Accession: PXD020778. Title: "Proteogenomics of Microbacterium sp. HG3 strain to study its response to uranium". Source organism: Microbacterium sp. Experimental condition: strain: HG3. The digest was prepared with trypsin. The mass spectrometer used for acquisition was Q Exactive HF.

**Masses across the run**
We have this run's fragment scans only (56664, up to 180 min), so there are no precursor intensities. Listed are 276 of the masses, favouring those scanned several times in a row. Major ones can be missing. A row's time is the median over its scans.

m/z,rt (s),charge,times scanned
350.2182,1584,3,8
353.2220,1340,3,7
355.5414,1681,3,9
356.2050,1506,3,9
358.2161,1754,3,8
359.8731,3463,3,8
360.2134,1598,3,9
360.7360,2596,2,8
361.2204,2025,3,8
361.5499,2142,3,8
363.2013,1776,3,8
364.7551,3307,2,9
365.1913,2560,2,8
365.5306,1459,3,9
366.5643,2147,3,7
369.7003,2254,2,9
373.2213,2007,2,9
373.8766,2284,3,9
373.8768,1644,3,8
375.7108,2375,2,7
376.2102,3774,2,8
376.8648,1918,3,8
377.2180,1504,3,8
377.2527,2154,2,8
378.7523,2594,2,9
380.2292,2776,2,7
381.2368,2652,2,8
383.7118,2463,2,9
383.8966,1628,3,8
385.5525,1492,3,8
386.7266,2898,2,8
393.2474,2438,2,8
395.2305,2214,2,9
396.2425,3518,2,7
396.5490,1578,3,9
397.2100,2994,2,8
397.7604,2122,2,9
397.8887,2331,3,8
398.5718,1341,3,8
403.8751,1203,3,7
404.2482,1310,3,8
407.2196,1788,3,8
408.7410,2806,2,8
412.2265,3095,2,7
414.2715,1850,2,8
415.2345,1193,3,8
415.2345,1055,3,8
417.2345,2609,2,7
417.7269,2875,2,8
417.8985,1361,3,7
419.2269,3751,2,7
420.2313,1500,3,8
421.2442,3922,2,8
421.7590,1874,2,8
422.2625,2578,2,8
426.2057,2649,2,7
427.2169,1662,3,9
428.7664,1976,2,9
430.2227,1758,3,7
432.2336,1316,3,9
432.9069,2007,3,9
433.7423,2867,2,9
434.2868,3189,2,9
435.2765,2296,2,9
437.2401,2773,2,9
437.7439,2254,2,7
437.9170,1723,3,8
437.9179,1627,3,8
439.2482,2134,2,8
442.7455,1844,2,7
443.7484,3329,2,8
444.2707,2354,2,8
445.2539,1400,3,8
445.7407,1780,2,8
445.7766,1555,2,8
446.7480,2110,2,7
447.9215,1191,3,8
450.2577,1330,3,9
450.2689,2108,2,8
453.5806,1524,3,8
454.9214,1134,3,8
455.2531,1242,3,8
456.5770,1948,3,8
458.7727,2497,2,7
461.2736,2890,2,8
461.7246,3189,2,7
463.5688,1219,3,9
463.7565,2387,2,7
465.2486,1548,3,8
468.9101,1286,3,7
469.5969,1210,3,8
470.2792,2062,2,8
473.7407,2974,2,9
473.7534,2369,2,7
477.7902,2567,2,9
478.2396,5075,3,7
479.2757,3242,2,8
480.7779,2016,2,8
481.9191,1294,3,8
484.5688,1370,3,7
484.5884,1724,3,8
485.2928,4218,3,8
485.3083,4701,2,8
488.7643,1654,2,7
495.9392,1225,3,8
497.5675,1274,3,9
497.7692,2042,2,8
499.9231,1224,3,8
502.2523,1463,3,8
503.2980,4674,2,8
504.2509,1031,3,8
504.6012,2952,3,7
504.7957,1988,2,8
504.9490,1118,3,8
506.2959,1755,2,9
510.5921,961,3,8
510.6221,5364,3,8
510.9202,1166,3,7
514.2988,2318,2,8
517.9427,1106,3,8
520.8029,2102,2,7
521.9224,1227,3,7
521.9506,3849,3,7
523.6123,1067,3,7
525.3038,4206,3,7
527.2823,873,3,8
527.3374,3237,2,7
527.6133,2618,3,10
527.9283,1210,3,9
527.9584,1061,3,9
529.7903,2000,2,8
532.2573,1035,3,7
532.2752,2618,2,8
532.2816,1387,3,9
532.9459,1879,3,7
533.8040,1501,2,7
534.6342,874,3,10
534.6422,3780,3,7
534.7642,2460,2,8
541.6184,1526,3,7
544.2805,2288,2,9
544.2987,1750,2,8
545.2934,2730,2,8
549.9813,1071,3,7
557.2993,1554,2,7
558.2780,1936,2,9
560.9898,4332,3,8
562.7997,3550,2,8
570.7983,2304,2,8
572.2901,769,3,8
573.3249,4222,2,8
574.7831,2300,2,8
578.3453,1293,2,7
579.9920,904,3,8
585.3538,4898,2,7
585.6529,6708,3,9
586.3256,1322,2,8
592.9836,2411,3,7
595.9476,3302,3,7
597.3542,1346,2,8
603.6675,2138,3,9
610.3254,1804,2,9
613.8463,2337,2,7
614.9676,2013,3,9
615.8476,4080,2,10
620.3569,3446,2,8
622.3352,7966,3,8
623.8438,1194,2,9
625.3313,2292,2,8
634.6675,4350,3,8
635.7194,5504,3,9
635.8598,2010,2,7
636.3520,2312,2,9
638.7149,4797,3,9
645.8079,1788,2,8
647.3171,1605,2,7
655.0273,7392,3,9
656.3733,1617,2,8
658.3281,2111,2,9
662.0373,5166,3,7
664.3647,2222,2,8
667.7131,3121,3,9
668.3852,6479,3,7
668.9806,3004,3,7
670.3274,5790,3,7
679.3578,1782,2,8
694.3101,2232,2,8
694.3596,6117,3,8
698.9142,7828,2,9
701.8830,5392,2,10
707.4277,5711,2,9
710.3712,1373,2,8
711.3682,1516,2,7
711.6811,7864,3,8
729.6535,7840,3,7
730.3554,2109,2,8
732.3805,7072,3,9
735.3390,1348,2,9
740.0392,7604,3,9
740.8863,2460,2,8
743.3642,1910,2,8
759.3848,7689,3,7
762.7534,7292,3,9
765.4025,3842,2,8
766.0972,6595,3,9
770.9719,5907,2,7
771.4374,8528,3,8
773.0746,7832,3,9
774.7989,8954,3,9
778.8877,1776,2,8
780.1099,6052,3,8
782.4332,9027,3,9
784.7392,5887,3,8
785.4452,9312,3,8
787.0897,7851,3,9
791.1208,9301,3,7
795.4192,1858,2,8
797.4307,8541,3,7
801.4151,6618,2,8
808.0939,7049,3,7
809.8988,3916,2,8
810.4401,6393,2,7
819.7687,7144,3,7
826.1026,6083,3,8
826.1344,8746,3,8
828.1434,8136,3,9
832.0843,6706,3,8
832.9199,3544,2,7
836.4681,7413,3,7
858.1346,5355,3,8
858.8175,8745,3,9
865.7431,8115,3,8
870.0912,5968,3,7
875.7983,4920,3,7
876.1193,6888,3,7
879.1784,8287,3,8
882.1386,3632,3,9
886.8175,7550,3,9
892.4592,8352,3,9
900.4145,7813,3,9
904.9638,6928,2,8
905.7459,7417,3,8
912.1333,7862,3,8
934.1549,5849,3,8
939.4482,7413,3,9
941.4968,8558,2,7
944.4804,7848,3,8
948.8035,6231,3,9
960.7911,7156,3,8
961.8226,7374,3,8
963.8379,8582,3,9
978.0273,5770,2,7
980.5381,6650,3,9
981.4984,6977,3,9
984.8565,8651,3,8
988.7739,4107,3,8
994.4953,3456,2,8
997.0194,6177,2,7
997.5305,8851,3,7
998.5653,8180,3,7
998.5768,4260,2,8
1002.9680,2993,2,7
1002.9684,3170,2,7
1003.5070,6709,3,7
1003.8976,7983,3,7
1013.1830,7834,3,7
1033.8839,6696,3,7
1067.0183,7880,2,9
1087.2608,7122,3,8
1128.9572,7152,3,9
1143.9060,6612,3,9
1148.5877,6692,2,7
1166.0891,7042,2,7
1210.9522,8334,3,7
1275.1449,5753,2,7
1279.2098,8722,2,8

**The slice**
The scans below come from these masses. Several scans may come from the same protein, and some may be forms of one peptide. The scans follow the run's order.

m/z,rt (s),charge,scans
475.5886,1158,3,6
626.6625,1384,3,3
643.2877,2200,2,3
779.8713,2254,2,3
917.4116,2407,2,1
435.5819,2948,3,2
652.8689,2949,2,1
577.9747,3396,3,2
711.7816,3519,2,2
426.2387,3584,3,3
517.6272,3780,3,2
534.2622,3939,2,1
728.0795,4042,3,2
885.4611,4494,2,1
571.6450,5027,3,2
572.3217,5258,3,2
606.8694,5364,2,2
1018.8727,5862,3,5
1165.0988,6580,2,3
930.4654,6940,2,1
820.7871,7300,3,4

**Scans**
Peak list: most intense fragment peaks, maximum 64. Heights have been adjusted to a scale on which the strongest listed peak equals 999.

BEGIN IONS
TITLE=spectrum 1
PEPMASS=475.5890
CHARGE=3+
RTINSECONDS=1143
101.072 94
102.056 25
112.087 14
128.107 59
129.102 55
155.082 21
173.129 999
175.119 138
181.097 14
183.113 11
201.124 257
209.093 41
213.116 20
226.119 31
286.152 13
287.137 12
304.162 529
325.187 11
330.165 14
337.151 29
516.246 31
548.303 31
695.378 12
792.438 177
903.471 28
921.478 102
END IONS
Ions assigned: y1+ (175.119); y2+ (304.162); y4+ (516.246); y10++ (548.303); b2+ (201.124); b3+ (330.165); y2-H2O+ (286.152); y2-NH3+ (287.137); b2-H2O+ (183.113); a2+ (173.129); int. PG (155.082); int. PGA (226.119); int. PGAV (325.187); E immonium (102.056); R-NH3 immonium (112.087)
Assignment: TVEPGAVVRPDER - 0.90
From: Nitrate reductase (F6W70_11625, A0AAD3X235, Microbacterium maritypicum)

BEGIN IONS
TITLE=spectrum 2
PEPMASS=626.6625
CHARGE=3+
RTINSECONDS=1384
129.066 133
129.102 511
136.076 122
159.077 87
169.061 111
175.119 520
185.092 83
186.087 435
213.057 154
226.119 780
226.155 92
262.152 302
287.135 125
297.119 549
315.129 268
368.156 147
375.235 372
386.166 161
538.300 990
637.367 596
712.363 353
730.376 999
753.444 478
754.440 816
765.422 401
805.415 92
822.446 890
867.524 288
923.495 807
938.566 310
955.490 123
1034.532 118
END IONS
Ions assigned: y1+ (175.119); y2+ (262.152); y3+ (375.235); y4+ (538.300); y5+ (637.367); y6+ (765.422); y7+ (822.446); y8+ (923.495); b2+ (226.155); b8+ (730.376); b10+ (955.490); y7-NH3+ (805.415); y9-NH3+ (1034.532); b8-H2O+ (712.363); int. TG (159.077); int. PS (185.092); int. GQ (186.087); int. PQ (226.119); int. QTG (287.135); Y immonium (136.076)
Assignment: KPSVSGSSPQTGQVYLSR - 0.99
From: Chaperone protein ClpB (clpB_1, A0A4Y4B7Q1, Microbacterium maritypicum)

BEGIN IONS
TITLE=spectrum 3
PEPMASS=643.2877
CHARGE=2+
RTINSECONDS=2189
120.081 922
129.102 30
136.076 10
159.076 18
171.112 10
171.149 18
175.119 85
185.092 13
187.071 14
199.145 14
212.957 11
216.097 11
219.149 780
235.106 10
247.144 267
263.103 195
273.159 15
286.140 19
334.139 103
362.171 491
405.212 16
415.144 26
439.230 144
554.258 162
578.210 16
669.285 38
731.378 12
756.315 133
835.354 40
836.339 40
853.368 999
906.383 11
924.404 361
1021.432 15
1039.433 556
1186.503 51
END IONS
Ions assigned: y1+ (175.119); y3+ (439.230); y4+ (554.258); y5+ (669.285); y6+ (756.315); y7+ (853.368); y8+ (924.404); y9+ (1039.433); y10+ (1186.503); b2+ (247.144); b3+ (362.171); y7-H2O+ (835.354); y7-NH3+ (836.339); a2+ (219.149); int. DA-CO (159.076); int. PS (185.092); int. DA (187.071); int. FD-CO (235.106); int. FD (263.103); int. FDA (334.139); int. PSDD (415.144); int. PSDDY (578.210); F immonium (120.081); Y immonium (136.076)
Assignment: VFDAPSDDYTR - 0.99
From: ABC transporter ATP-binding protein (MLI01_02770, A0A4Y4B3W7, Microbacterium maritypicum)

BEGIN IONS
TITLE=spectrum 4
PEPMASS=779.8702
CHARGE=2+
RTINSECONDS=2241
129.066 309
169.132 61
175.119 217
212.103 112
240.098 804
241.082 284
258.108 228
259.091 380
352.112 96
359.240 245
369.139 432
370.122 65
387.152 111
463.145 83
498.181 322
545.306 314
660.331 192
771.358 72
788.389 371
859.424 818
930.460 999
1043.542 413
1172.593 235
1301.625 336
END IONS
Ions assigned: y1+ (175.119); y3+ (359.240); y5+ (545.306); y6+ (660.331); y7+ (788.389); y8+ (859.424); y9+ (930.460); y10+ (1043.542); y11+ (1172.593); y12+ (1301.625); b2+ (258.108); b3+ (387.152); b7+ (771.358); b2-H2O+ (240.098); b2-NH3+ (241.082); b3-H2O+ (369.139); b3-NH3+ (370.122); b4-H2O+ (498.181); int. EE (259.091)
Assignment: EQEELAAQDADLAR - 0.99
From: Uncharacterized protein (NMQ05_11275, A0ACD4B225, Microbacterium maritypicum)

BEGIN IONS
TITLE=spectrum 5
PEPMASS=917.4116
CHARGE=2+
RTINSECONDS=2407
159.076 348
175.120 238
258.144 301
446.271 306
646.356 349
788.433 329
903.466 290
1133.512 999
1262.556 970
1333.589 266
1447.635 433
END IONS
Ions assigned: y1+ (175.120); y4+ (446.271); y6+ (646.356); y8+ (788.433); y9+ (903.466); y11+ (1133.512); y12+ (1262.556); y13+ (1333.589); y14+ (1447.635); b2+ (159.076); b3+ (258.144)
Assignment: SAVENAEDDDAAAEASLR - 0.99
From: N-acetylmuramic acid 6-phosphate etherase (murQ, A0AAD3X3Q7, Microbacterium maritypicum)

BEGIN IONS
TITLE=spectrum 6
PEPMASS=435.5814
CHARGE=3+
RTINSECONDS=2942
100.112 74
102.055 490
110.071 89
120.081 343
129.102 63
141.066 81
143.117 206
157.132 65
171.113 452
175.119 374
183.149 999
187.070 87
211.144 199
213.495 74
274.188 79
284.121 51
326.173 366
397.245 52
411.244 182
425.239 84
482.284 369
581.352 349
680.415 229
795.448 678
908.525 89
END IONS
Ions assigned: y1+ (175.119); y2+ (274.188); y3+ (411.244); y4+ (482.284); y5+ (581.352); y6+ (680.415); y7+ (795.448); y8+ (908.525); b2+ (171.113); a2+ (143.117); int. PI-CO (183.149); int. GE (187.070); int. PI (211.144); int. GEP (284.121); int. PID (326.173); int. PIDV (425.239); E immonium (102.055); H immonium (110.071)
Assignment: LGEPIDVVAHVR - 0.99

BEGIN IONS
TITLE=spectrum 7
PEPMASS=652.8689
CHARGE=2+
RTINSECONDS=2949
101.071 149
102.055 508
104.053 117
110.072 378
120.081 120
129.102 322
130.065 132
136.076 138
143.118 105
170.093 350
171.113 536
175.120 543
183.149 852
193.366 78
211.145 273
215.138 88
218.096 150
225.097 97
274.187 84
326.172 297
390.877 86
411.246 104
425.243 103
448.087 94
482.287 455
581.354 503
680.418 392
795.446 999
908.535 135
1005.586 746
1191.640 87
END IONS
The same neutral mass as scan 6, at another charge and at about the same time. The peaks in common include that scan's y1+, y2+, y3+, y4+, y5+, y6+, y7+ and y8+.
Ions assigned: y1+ (175.120); y2+ (274.187); y3+ (411.246); y4+ (482.287); y5+ (581.354); y6+ (680.418); y7+ (795.446); y8+ (908.535); y9+ (1005.586); y11+ (1191.640); b2+ (171.113); a2+ (143.118); int. PI-CO (183.149); int. PI (211.145); int. PID (326.172); E immonium (102.055); H immonium (110.072)
Assignment: LGEPIDVVAHVR - 0.99

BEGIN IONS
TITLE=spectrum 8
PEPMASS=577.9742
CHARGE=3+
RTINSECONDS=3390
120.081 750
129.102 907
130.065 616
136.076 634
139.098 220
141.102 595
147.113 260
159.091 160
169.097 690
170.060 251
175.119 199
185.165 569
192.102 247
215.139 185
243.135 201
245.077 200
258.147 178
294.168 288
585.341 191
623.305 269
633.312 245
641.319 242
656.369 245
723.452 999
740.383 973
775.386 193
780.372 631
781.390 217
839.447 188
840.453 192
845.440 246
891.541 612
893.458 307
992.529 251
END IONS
Ions assigned: y1+ (147.113); y5+ (633.312); y6+ (780.372); y7+ (893.458); y8+ (992.529); b2+ (294.168); b5+ (641.319); b6+ (740.383); b7+ (839.447); y1-H2O+ (129.102); y2-H2O+ (258.147); b5-H2O+ (623.305); F immonium (120.081); Y immonium (136.076); b7+ iso1 (840.453)
Assignment: RHPYSVVLFDEIEK - 0.99
From: Chaperone protein ClpB (clpB_1, A0A4Y4B7Q1, Microbacterium maritypicum)

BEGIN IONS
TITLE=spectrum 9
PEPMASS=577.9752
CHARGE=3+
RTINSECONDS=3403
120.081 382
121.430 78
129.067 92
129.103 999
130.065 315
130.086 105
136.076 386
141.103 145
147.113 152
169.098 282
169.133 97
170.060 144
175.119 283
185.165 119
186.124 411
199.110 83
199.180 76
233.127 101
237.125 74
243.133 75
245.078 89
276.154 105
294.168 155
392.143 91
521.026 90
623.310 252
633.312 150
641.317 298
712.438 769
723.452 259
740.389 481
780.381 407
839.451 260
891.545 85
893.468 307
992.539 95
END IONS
The same precursor as scan 8 and at about the same time. The peaks in common include that scan's b5+, b6+, b7+, y1+, y5+, y6+, y7+ and y8+.
Ions assigned: y1+ (147.113); y2+ (276.154); y5+ (633.312); y6+ (780.381); y7+ (893.468); y8+ (992.539); b2+ (294.168); b5+ (641.317); b6+ (740.389); b7+ (839.451); y1-H2O+ (129.103); y1-NH3+ (130.086); b5-H2O+ (623.310); int. EI (243.133); int. DE (245.078); F immonium (120.081); Y immonium (136.076)
Assignment: RHPYSVVLFDEIEK - 0.99
From: Chaperone protein ClpB (clpB_1, A0A4Y4B7Q1, Microbacterium maritypicum)

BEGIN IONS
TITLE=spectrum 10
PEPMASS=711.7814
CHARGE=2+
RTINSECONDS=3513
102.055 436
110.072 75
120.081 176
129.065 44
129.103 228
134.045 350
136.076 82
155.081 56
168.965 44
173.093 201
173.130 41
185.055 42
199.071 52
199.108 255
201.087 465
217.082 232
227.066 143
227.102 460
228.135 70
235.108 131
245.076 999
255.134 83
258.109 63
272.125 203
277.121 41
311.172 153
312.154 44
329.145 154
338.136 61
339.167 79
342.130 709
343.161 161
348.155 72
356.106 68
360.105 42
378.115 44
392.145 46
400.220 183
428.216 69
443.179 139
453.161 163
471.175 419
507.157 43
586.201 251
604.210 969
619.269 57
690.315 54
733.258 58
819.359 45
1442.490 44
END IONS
Ions assigned: y1+ (134.045); y3+ (378.115); y4+ (507.157); y5+ (604.210); y6+ (733.258); b2+ (201.087); b3+ (272.125); b4+ (329.145); b5+ (428.216); b7+ (690.315); b8+ (819.359); y2-H2O+ (245.076); y3-H2O+ (360.105); y5-H2O+ (586.201); a2+ (173.093); a5+ (400.220); int. AG (129.065); int. EP-CO (199.108); int. EP (227.102); int. AGV (228.135); int. EAG (258.109); int. FE (277.121); int. PED (342.130); int. AGVD (343.161); int. DFE (392.145); int. EPED (471.175); E immonium (102.055); F immonium (120.081)
Assignment: AEAGVDFEPEDED - 0.99

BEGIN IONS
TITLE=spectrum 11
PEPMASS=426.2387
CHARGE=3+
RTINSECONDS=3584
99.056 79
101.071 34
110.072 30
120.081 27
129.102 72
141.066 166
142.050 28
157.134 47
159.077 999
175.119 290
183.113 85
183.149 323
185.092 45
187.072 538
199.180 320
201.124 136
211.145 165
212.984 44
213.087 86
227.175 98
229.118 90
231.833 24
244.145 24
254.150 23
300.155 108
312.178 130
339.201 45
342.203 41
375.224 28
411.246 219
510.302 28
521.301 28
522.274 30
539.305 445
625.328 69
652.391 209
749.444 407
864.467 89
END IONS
Ions assigned: y1+ (175.119); y2+ (312.178); y3+ (411.246); y4+ (539.305); y5+ (652.391); y6+ (749.444); y6++ (375.224); y7+ (864.467); b2+ (187.072); b3+ (300.155); b6+ (625.328); y4-NH3+ (522.274); a2+ (159.077); int. PL-CO (183.149); int. DP-CO (185.092); int. LL-CO (199.180); int. LD-CO (201.124); int. PL (211.145); int. DP (213.087); int. LL (227.175); int. LD (229.118); int. PLQ (339.201); int. LLD (342.203); Q immonium (101.071); H immonium (110.072)
Assignment: DALLDPLQVHR - 0.99
From: ABC transporter ATP-binding protein (MLI01_02770, A0A4Y4B3W7, Microbacterium maritypicum)

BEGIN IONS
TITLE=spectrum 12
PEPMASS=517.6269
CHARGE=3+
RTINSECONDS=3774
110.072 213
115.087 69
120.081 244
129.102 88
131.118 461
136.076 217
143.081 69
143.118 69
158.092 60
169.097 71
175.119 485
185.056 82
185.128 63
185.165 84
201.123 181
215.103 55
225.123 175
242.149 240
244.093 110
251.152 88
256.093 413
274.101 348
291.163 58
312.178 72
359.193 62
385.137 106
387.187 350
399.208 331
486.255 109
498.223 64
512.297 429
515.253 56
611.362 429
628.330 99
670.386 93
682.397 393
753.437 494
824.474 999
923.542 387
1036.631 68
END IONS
Ions assigned: y1+ (175.119); y2+ (312.178); y3+ (399.208); y4+ (512.297); y5+ (611.362); y6+ (682.397); y7+ (753.437); y8+ (824.474); y9+ (923.542); y10+ (1036.631); b2+ (242.149); b5+ (515.253); b6+ (628.330); y1-NH3+ (158.092); b2-NH3+ (225.123); b5-NH3+ (498.223); int. AA-CO (115.087); int. AA (143.081); int. AL (185.128); int. LS (201.123); int. QD (244.093); int. DSAL (387.187); H immonium (110.072)
Assignment: IQDSALVAAAVLSHR - 0.99
From: Chaperone protein ClpB (clpB_1, A0A4Y4B7Q1, Microbacterium maritypicum)

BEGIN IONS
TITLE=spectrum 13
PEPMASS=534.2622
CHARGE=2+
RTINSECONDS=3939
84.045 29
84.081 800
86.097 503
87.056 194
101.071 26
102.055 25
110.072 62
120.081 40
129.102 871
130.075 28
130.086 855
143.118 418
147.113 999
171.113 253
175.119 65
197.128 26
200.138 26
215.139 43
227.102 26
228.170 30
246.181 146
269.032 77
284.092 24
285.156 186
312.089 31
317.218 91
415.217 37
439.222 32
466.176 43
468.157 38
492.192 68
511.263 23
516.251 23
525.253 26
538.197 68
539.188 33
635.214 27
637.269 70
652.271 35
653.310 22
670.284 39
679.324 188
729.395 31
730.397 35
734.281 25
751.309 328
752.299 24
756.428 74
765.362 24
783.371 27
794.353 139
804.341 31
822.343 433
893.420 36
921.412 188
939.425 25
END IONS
Ions assigned: -
Assignment: unassigned

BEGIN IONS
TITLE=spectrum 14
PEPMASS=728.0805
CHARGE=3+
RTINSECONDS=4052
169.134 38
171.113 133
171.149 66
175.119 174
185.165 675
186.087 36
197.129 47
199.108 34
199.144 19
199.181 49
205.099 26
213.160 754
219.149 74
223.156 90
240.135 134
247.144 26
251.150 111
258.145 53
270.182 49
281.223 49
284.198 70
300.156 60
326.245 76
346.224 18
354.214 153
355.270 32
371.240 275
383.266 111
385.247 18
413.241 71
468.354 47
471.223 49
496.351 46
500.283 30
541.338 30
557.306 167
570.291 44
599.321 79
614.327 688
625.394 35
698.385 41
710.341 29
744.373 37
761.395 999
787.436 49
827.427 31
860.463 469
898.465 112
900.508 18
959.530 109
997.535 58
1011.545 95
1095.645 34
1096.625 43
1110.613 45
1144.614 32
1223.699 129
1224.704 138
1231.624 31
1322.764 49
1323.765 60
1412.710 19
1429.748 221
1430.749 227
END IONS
Ions assigned: y1+ (175.119); y3+ (371.240); y4+ (500.283); y5+ (557.306); y6+ (614.327); y7+ (761.395); y8+ (860.463); y9+ (959.530); y11+ (1144.614); y14+ (1429.748); b2+ (213.160); b3+ (326.245); b4+ (383.266); b5+ (496.351); b6+ (625.394); b11+ (1095.645); b12+ (1223.699); b13+ (1322.764); y3-NH3+ (354.214); y7-NH3+ (744.373); y14-NH3+ (1412.710); a2+ (185.165); a4+ (355.270); a5+ (468.354); int. PV-CO (169.134); int. IG (171.113); int. VV-CO (171.149); int. GQ (186.087); int. PV (197.129); int. PT (199.108); int. VV (199.144); int. FG (205.099); int. VF-CO (219.149); int. EK-H2O (240.135); int. VF (247.144); int. EK (258.145); int. LIG (284.198); int. GLE (300.156); int. IGLE (413.241); int. PTSGQ (471.223); int. PTSGQV (570.291); b12+ iso1 (1224.704); b13+ iso1 (1323.765); y14+ iso1 (1430.749)
Assignment: VLIGLEKPTSGQVVFGGEPVR - 0.99
From: ABC transporter ATP-binding protein (MLI01_02770, A0A4Y4B3W7, Microbacterium maritypicum)

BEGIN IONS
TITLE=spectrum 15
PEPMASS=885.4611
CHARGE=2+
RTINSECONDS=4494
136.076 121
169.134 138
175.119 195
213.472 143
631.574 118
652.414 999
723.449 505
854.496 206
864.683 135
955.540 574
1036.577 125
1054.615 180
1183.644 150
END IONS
Ions assigned: y1+ (175.119); y6+ (652.414); y7+ (723.449); y8+ (854.496); y9+ (955.540); y10+ (1054.615); y11+ (1183.644); y10-H2O+ (1036.577)
Assignment: ASIDAEEVTMAPPALVR - 0.90

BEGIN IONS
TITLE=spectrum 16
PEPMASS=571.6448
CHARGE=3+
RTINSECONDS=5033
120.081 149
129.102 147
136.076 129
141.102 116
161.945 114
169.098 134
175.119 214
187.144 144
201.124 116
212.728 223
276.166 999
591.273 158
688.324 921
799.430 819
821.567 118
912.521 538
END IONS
Ions assigned: y1+ (175.119); y2+ (276.166); y5+ (591.273); y6+ (688.324); b7+ (799.430); b8+ (912.521); int. PA-CO (141.102); int. PA (169.098); int. LS (201.124)
Assignment: LRVDLSDLLPAEDTR - 0.90
From: Uncharacterized protein (NMQ05_11275, A0ACD4B225, Microbacterium maritypicum)

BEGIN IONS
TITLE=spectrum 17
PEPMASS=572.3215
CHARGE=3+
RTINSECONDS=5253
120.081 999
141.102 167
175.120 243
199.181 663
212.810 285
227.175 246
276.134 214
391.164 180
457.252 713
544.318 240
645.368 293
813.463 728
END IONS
Ions assigned: y1+ (175.120); y5+ (544.318); y6+ (645.368); y8+ (813.463); b2+ (227.175); a2+ (199.181); int. FQ (276.134); int. FQD (391.164); F immonium (120.081)
Assignment: ILSVVFQDPATALNAR - 0.90
From: ABC transporter ATP-binding protein (MLI01_02770, A0A4Y4B3W7, Microbacterium maritypicum)

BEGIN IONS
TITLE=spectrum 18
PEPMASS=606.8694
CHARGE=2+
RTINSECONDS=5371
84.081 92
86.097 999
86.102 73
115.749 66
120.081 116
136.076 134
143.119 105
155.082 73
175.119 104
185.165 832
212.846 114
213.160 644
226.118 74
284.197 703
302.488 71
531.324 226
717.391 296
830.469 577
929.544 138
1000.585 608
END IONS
Ions assigned: y1+ (175.119); y5+ (531.324); y7+ (717.391); y8+ (830.469); y9+ (929.544); y10+ (1000.585); b2+ (213.160); b3+ (284.197); a2+ (185.165); L/I immonium (86.097)
Assignment: VIAVLADIVGSR - 0.99
From: SatD family protein (NMQ05_06710, A0ACD4BA22, Microbacterium maritypicum)

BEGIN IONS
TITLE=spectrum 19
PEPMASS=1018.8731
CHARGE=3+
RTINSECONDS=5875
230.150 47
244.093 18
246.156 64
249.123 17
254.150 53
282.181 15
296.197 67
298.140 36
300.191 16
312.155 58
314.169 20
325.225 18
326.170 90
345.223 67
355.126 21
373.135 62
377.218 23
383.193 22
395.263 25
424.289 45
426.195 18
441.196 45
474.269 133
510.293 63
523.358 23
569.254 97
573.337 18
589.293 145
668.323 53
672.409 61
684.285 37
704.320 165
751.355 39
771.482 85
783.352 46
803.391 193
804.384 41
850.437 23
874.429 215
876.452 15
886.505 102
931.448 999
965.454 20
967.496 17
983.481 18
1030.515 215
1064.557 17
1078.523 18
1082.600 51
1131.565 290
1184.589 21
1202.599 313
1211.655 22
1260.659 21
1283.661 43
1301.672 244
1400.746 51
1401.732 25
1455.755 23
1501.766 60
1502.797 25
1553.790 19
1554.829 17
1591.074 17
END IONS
Ions assigned: y2+ (246.156); y3+ (345.223); y5+ (589.293); y6+ (704.320); y7+ (803.391); y8+ (874.429); y9+ (931.448); y10+ (1030.515); y11+ (1131.565); y12+ (1202.599); y13+ (1301.672); y14+ (1400.746); y15+ (1501.766); b2+ (249.123); b3+ (377.218); b4+ (474.269); b5+ (573.337); b6+ (672.409); b7+ (771.482); b8+ (886.505); b11+ (1211.655); y12-H2O+ (1184.589); y13-H2O+ (1283.661); int. TK (230.150); int. GAD (244.093); int. VTV-H2O (282.181); int. PVV (296.197); int. VTV (300.191); int. VDP (312.155); int. VVD (314.169); int. KPV (325.225); int. PVE (326.170); int. EGAD (373.135); int. PVEG (383.193); int. PVVV (395.263); int. KPVV (424.289); int. DPVE (441.196); int. PVVVD (510.293); int. PVEGAD (569.254)
Assignment: FTKPVVVDPVEGADVTVVATVGAVDDEVAR - 0.99

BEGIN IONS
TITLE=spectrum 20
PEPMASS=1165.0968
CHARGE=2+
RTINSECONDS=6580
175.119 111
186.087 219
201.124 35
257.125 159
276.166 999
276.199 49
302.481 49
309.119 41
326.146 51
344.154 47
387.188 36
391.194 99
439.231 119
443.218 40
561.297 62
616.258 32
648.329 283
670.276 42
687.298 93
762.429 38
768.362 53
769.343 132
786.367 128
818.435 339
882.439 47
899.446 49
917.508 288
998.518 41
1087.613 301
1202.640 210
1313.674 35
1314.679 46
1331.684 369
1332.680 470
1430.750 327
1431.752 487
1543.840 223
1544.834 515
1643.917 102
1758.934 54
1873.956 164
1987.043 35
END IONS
Ions assigned: y1+ (175.119); y2+ (276.166); y3+ (391.194); y5+ (561.297); y6+ (648.329); y8+ (818.435); y9+ (917.508); y11+ (1087.613); y12+ (1202.640); y13+ (1331.684); y14+ (1430.750); y15+ (1543.840); b2+ (186.087); b3+ (257.125); b4+ (344.154); b7+ (687.298); b8+ (786.367); b9+ (899.446); b10+ (998.518); y13-H2O+ (1313.674); b4-H2O+ (326.146); b5-H2O+ (439.231); b7-NH3+ (670.276); b8-H2O+ (768.362); b8-NH3+ (769.343); int. SL (201.124); int. ASLD (387.188); int. LDDV (443.218); y13-H2O+ iso1 (1314.679); y13+ iso1 (1332.680); y14+ iso1 (1431.752)
Assignment: ANASLDDVLVEDGIVGISGIDTR - 0.99

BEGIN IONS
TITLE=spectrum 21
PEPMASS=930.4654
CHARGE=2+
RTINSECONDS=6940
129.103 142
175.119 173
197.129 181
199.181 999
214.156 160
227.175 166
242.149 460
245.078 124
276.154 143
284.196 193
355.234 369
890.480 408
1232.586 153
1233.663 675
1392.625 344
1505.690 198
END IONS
Ions assigned: y2+ (276.154); y10+ (1232.586); y11+ (1392.625); y12+ (1505.690); b2+ (227.175); b3+ (355.234); y1-H2O+ (129.103); a2+ (199.181); int. LQ-CO (214.156); int. LQ (242.149); int. DE (245.078)
Assignment: ILQLC(+57.02)DWAQDLLDEK - 0.65 / IIQLC(+57.02)DWAQDLLDEK - 0.20
The I/L forms fit the peaks equally well.
From: Uncharacterized protein (NMQ05_11275, A0ACD4B225, Microbacterium maritypicum)

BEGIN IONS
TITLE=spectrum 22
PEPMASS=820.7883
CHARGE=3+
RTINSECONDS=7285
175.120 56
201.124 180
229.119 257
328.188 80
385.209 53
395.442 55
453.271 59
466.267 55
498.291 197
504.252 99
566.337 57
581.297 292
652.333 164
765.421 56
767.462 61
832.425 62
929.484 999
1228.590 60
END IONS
Ions assigned: y1+ (175.120); y5+ (504.252); y8+ (832.425); y9+ (929.484); b2+ (229.119); b3+ (328.188); b4+ (385.209); b5+ (498.291); b8+ (767.462); a2+ (201.124); int. PPSAL (466.267); int. PPSALD (581.297)
Assignment: DLVGLVGLPPSALDALPSQLSGGQR - 0.90
From: ABC transporter ATP-binding protein (MLI01_02770, A0A4Y4B3W7, Microbacterium maritypicum)

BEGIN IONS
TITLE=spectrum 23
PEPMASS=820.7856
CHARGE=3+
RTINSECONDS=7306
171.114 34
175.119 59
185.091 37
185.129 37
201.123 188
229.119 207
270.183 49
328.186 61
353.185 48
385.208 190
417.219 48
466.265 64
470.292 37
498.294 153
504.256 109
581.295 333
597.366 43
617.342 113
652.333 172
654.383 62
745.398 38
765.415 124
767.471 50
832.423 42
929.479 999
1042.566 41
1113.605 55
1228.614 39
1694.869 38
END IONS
The same precursor as scan 22 and at about the same time. The peaks in common include scan 22's b3+, b4+, b5+, b8+, y1+, y5+, y8+ and y9+.
Ions assigned: y1+ (175.119); y4+ (417.219); y5+ (504.256); y6+ (617.342); y7+ (745.398); y8+ (832.423); y9+ (929.479); y10+ (1042.566); y11+ (1113.605); y12+ (1228.614); b2+ (229.119); b3+ (328.186); b4+ (385.208); b5+ (498.294); b6+ (597.366); b7+ (654.383); b8+ (767.471); a2+ (201.123); int. GL (171.114); int. PS (185.091); int. AL (185.129); int. LVG (270.183); int. PPSA (353.185); int. PPSAL (466.265); int. PPSALD (581.295)
Assignment: DLVGLVGLPPSALDALPSQLSGGQR - 0.99
From: ABC transporter ATP-binding protein (MLI01_02770, A0A4Y4B3W7, Microbacterium maritypicum)

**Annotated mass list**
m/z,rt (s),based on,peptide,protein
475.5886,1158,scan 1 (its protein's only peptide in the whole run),TVEPGAVVRPDER,Nitrate reductase (A0AAD3X235) (rests on one peptide)
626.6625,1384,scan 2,KPSVSGSSPQTGQVYLSR,Chaperone protein ClpB (A0A4Y4B7Q1)
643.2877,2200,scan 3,VFDAPSDDYTR,ABC transporter ATP-binding protein (A0A4Y4B3W7)
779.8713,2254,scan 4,EQEELAAQDADLAR,Uncharacterized protein (A0ACD4B225)
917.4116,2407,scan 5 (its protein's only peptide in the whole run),SAVENAEDDDAAAEASLR,murQ (rests on one peptide)
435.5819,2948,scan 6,LGEPIDVVAHVR,-
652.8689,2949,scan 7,LGEPIDVVAHVR,-
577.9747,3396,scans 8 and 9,RHPYSVVLFDEIEK,Chaperone protein ClpB (A0A4Y4B7Q1)
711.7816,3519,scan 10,AEAGVDFEPEDED,-
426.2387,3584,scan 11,DALLDPLQVHR,ABC transporter ATP-binding protein (A0A4Y4B3W7)
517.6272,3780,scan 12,IQDSALVAAAVLSHR,Chaperone protein ClpB (A0A4Y4B7Q1)
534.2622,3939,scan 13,not assigned,-
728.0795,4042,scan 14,VLIGLEKPTSGQVVFGGEPVR,ABC transporter ATP-binding protein (A0A4Y4B3W7)
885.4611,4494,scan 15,ASIDAEEVTMAPPALVR,-
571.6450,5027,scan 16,LRVDLSDLLPAEDTR,Uncharacterized protein (A0ACD4B225)
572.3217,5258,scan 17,ILSVVFQDPATALNAR,ABC transporter ATP-binding protein (A0A4Y4B3W7)
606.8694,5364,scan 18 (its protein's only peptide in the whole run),VIAVLADIVGSR,SatD family protein (A0ACD4BA22) (rests on one peptide)
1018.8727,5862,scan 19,FTKPVVVDPVEGADVTVVATVGAVDDEVAR,-
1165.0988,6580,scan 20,ANASLDDVLVEDGIVGISGIDTR,-
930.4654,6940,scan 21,ILQLC(+57.02)DWAQDLLDEK (I or L uncertain),Uncharacterized protein (A0ACD4B225)
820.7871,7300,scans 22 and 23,DLVGLVGLPPSALDALPSQLSGGQR,ABC transporter ATP-binding protein (A0A4Y4B3W7)

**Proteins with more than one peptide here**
- Scans 2, 8, 9 and 12: 3 peptides of Chaperone protein ClpB (clpB_1, A0A4Y4B7Q1, Microbacterium maritypicum). These scans cover residues 71-88, 370-384 and 676-689 of its 875 residues.
- Scans 3, 11, 14, 17, 22 and 23: 5 peptides of ABC transporter ATP-binding protein (MLI01_02770, A0A4Y4B3W7, Microbacterium maritypicum). These scans cover residues 60-80, 93-108, 113-123, 136-160 and 242-252 of its 266 residues.
- Scans 4, 16 and 21: 3 peptides of Uncharacterized protein (NMQ05_11275, A0ACD4B225, Microbacterium maritypicum). These scans cover residues 11-24, 98-112 and 354-368 of its 442 residues.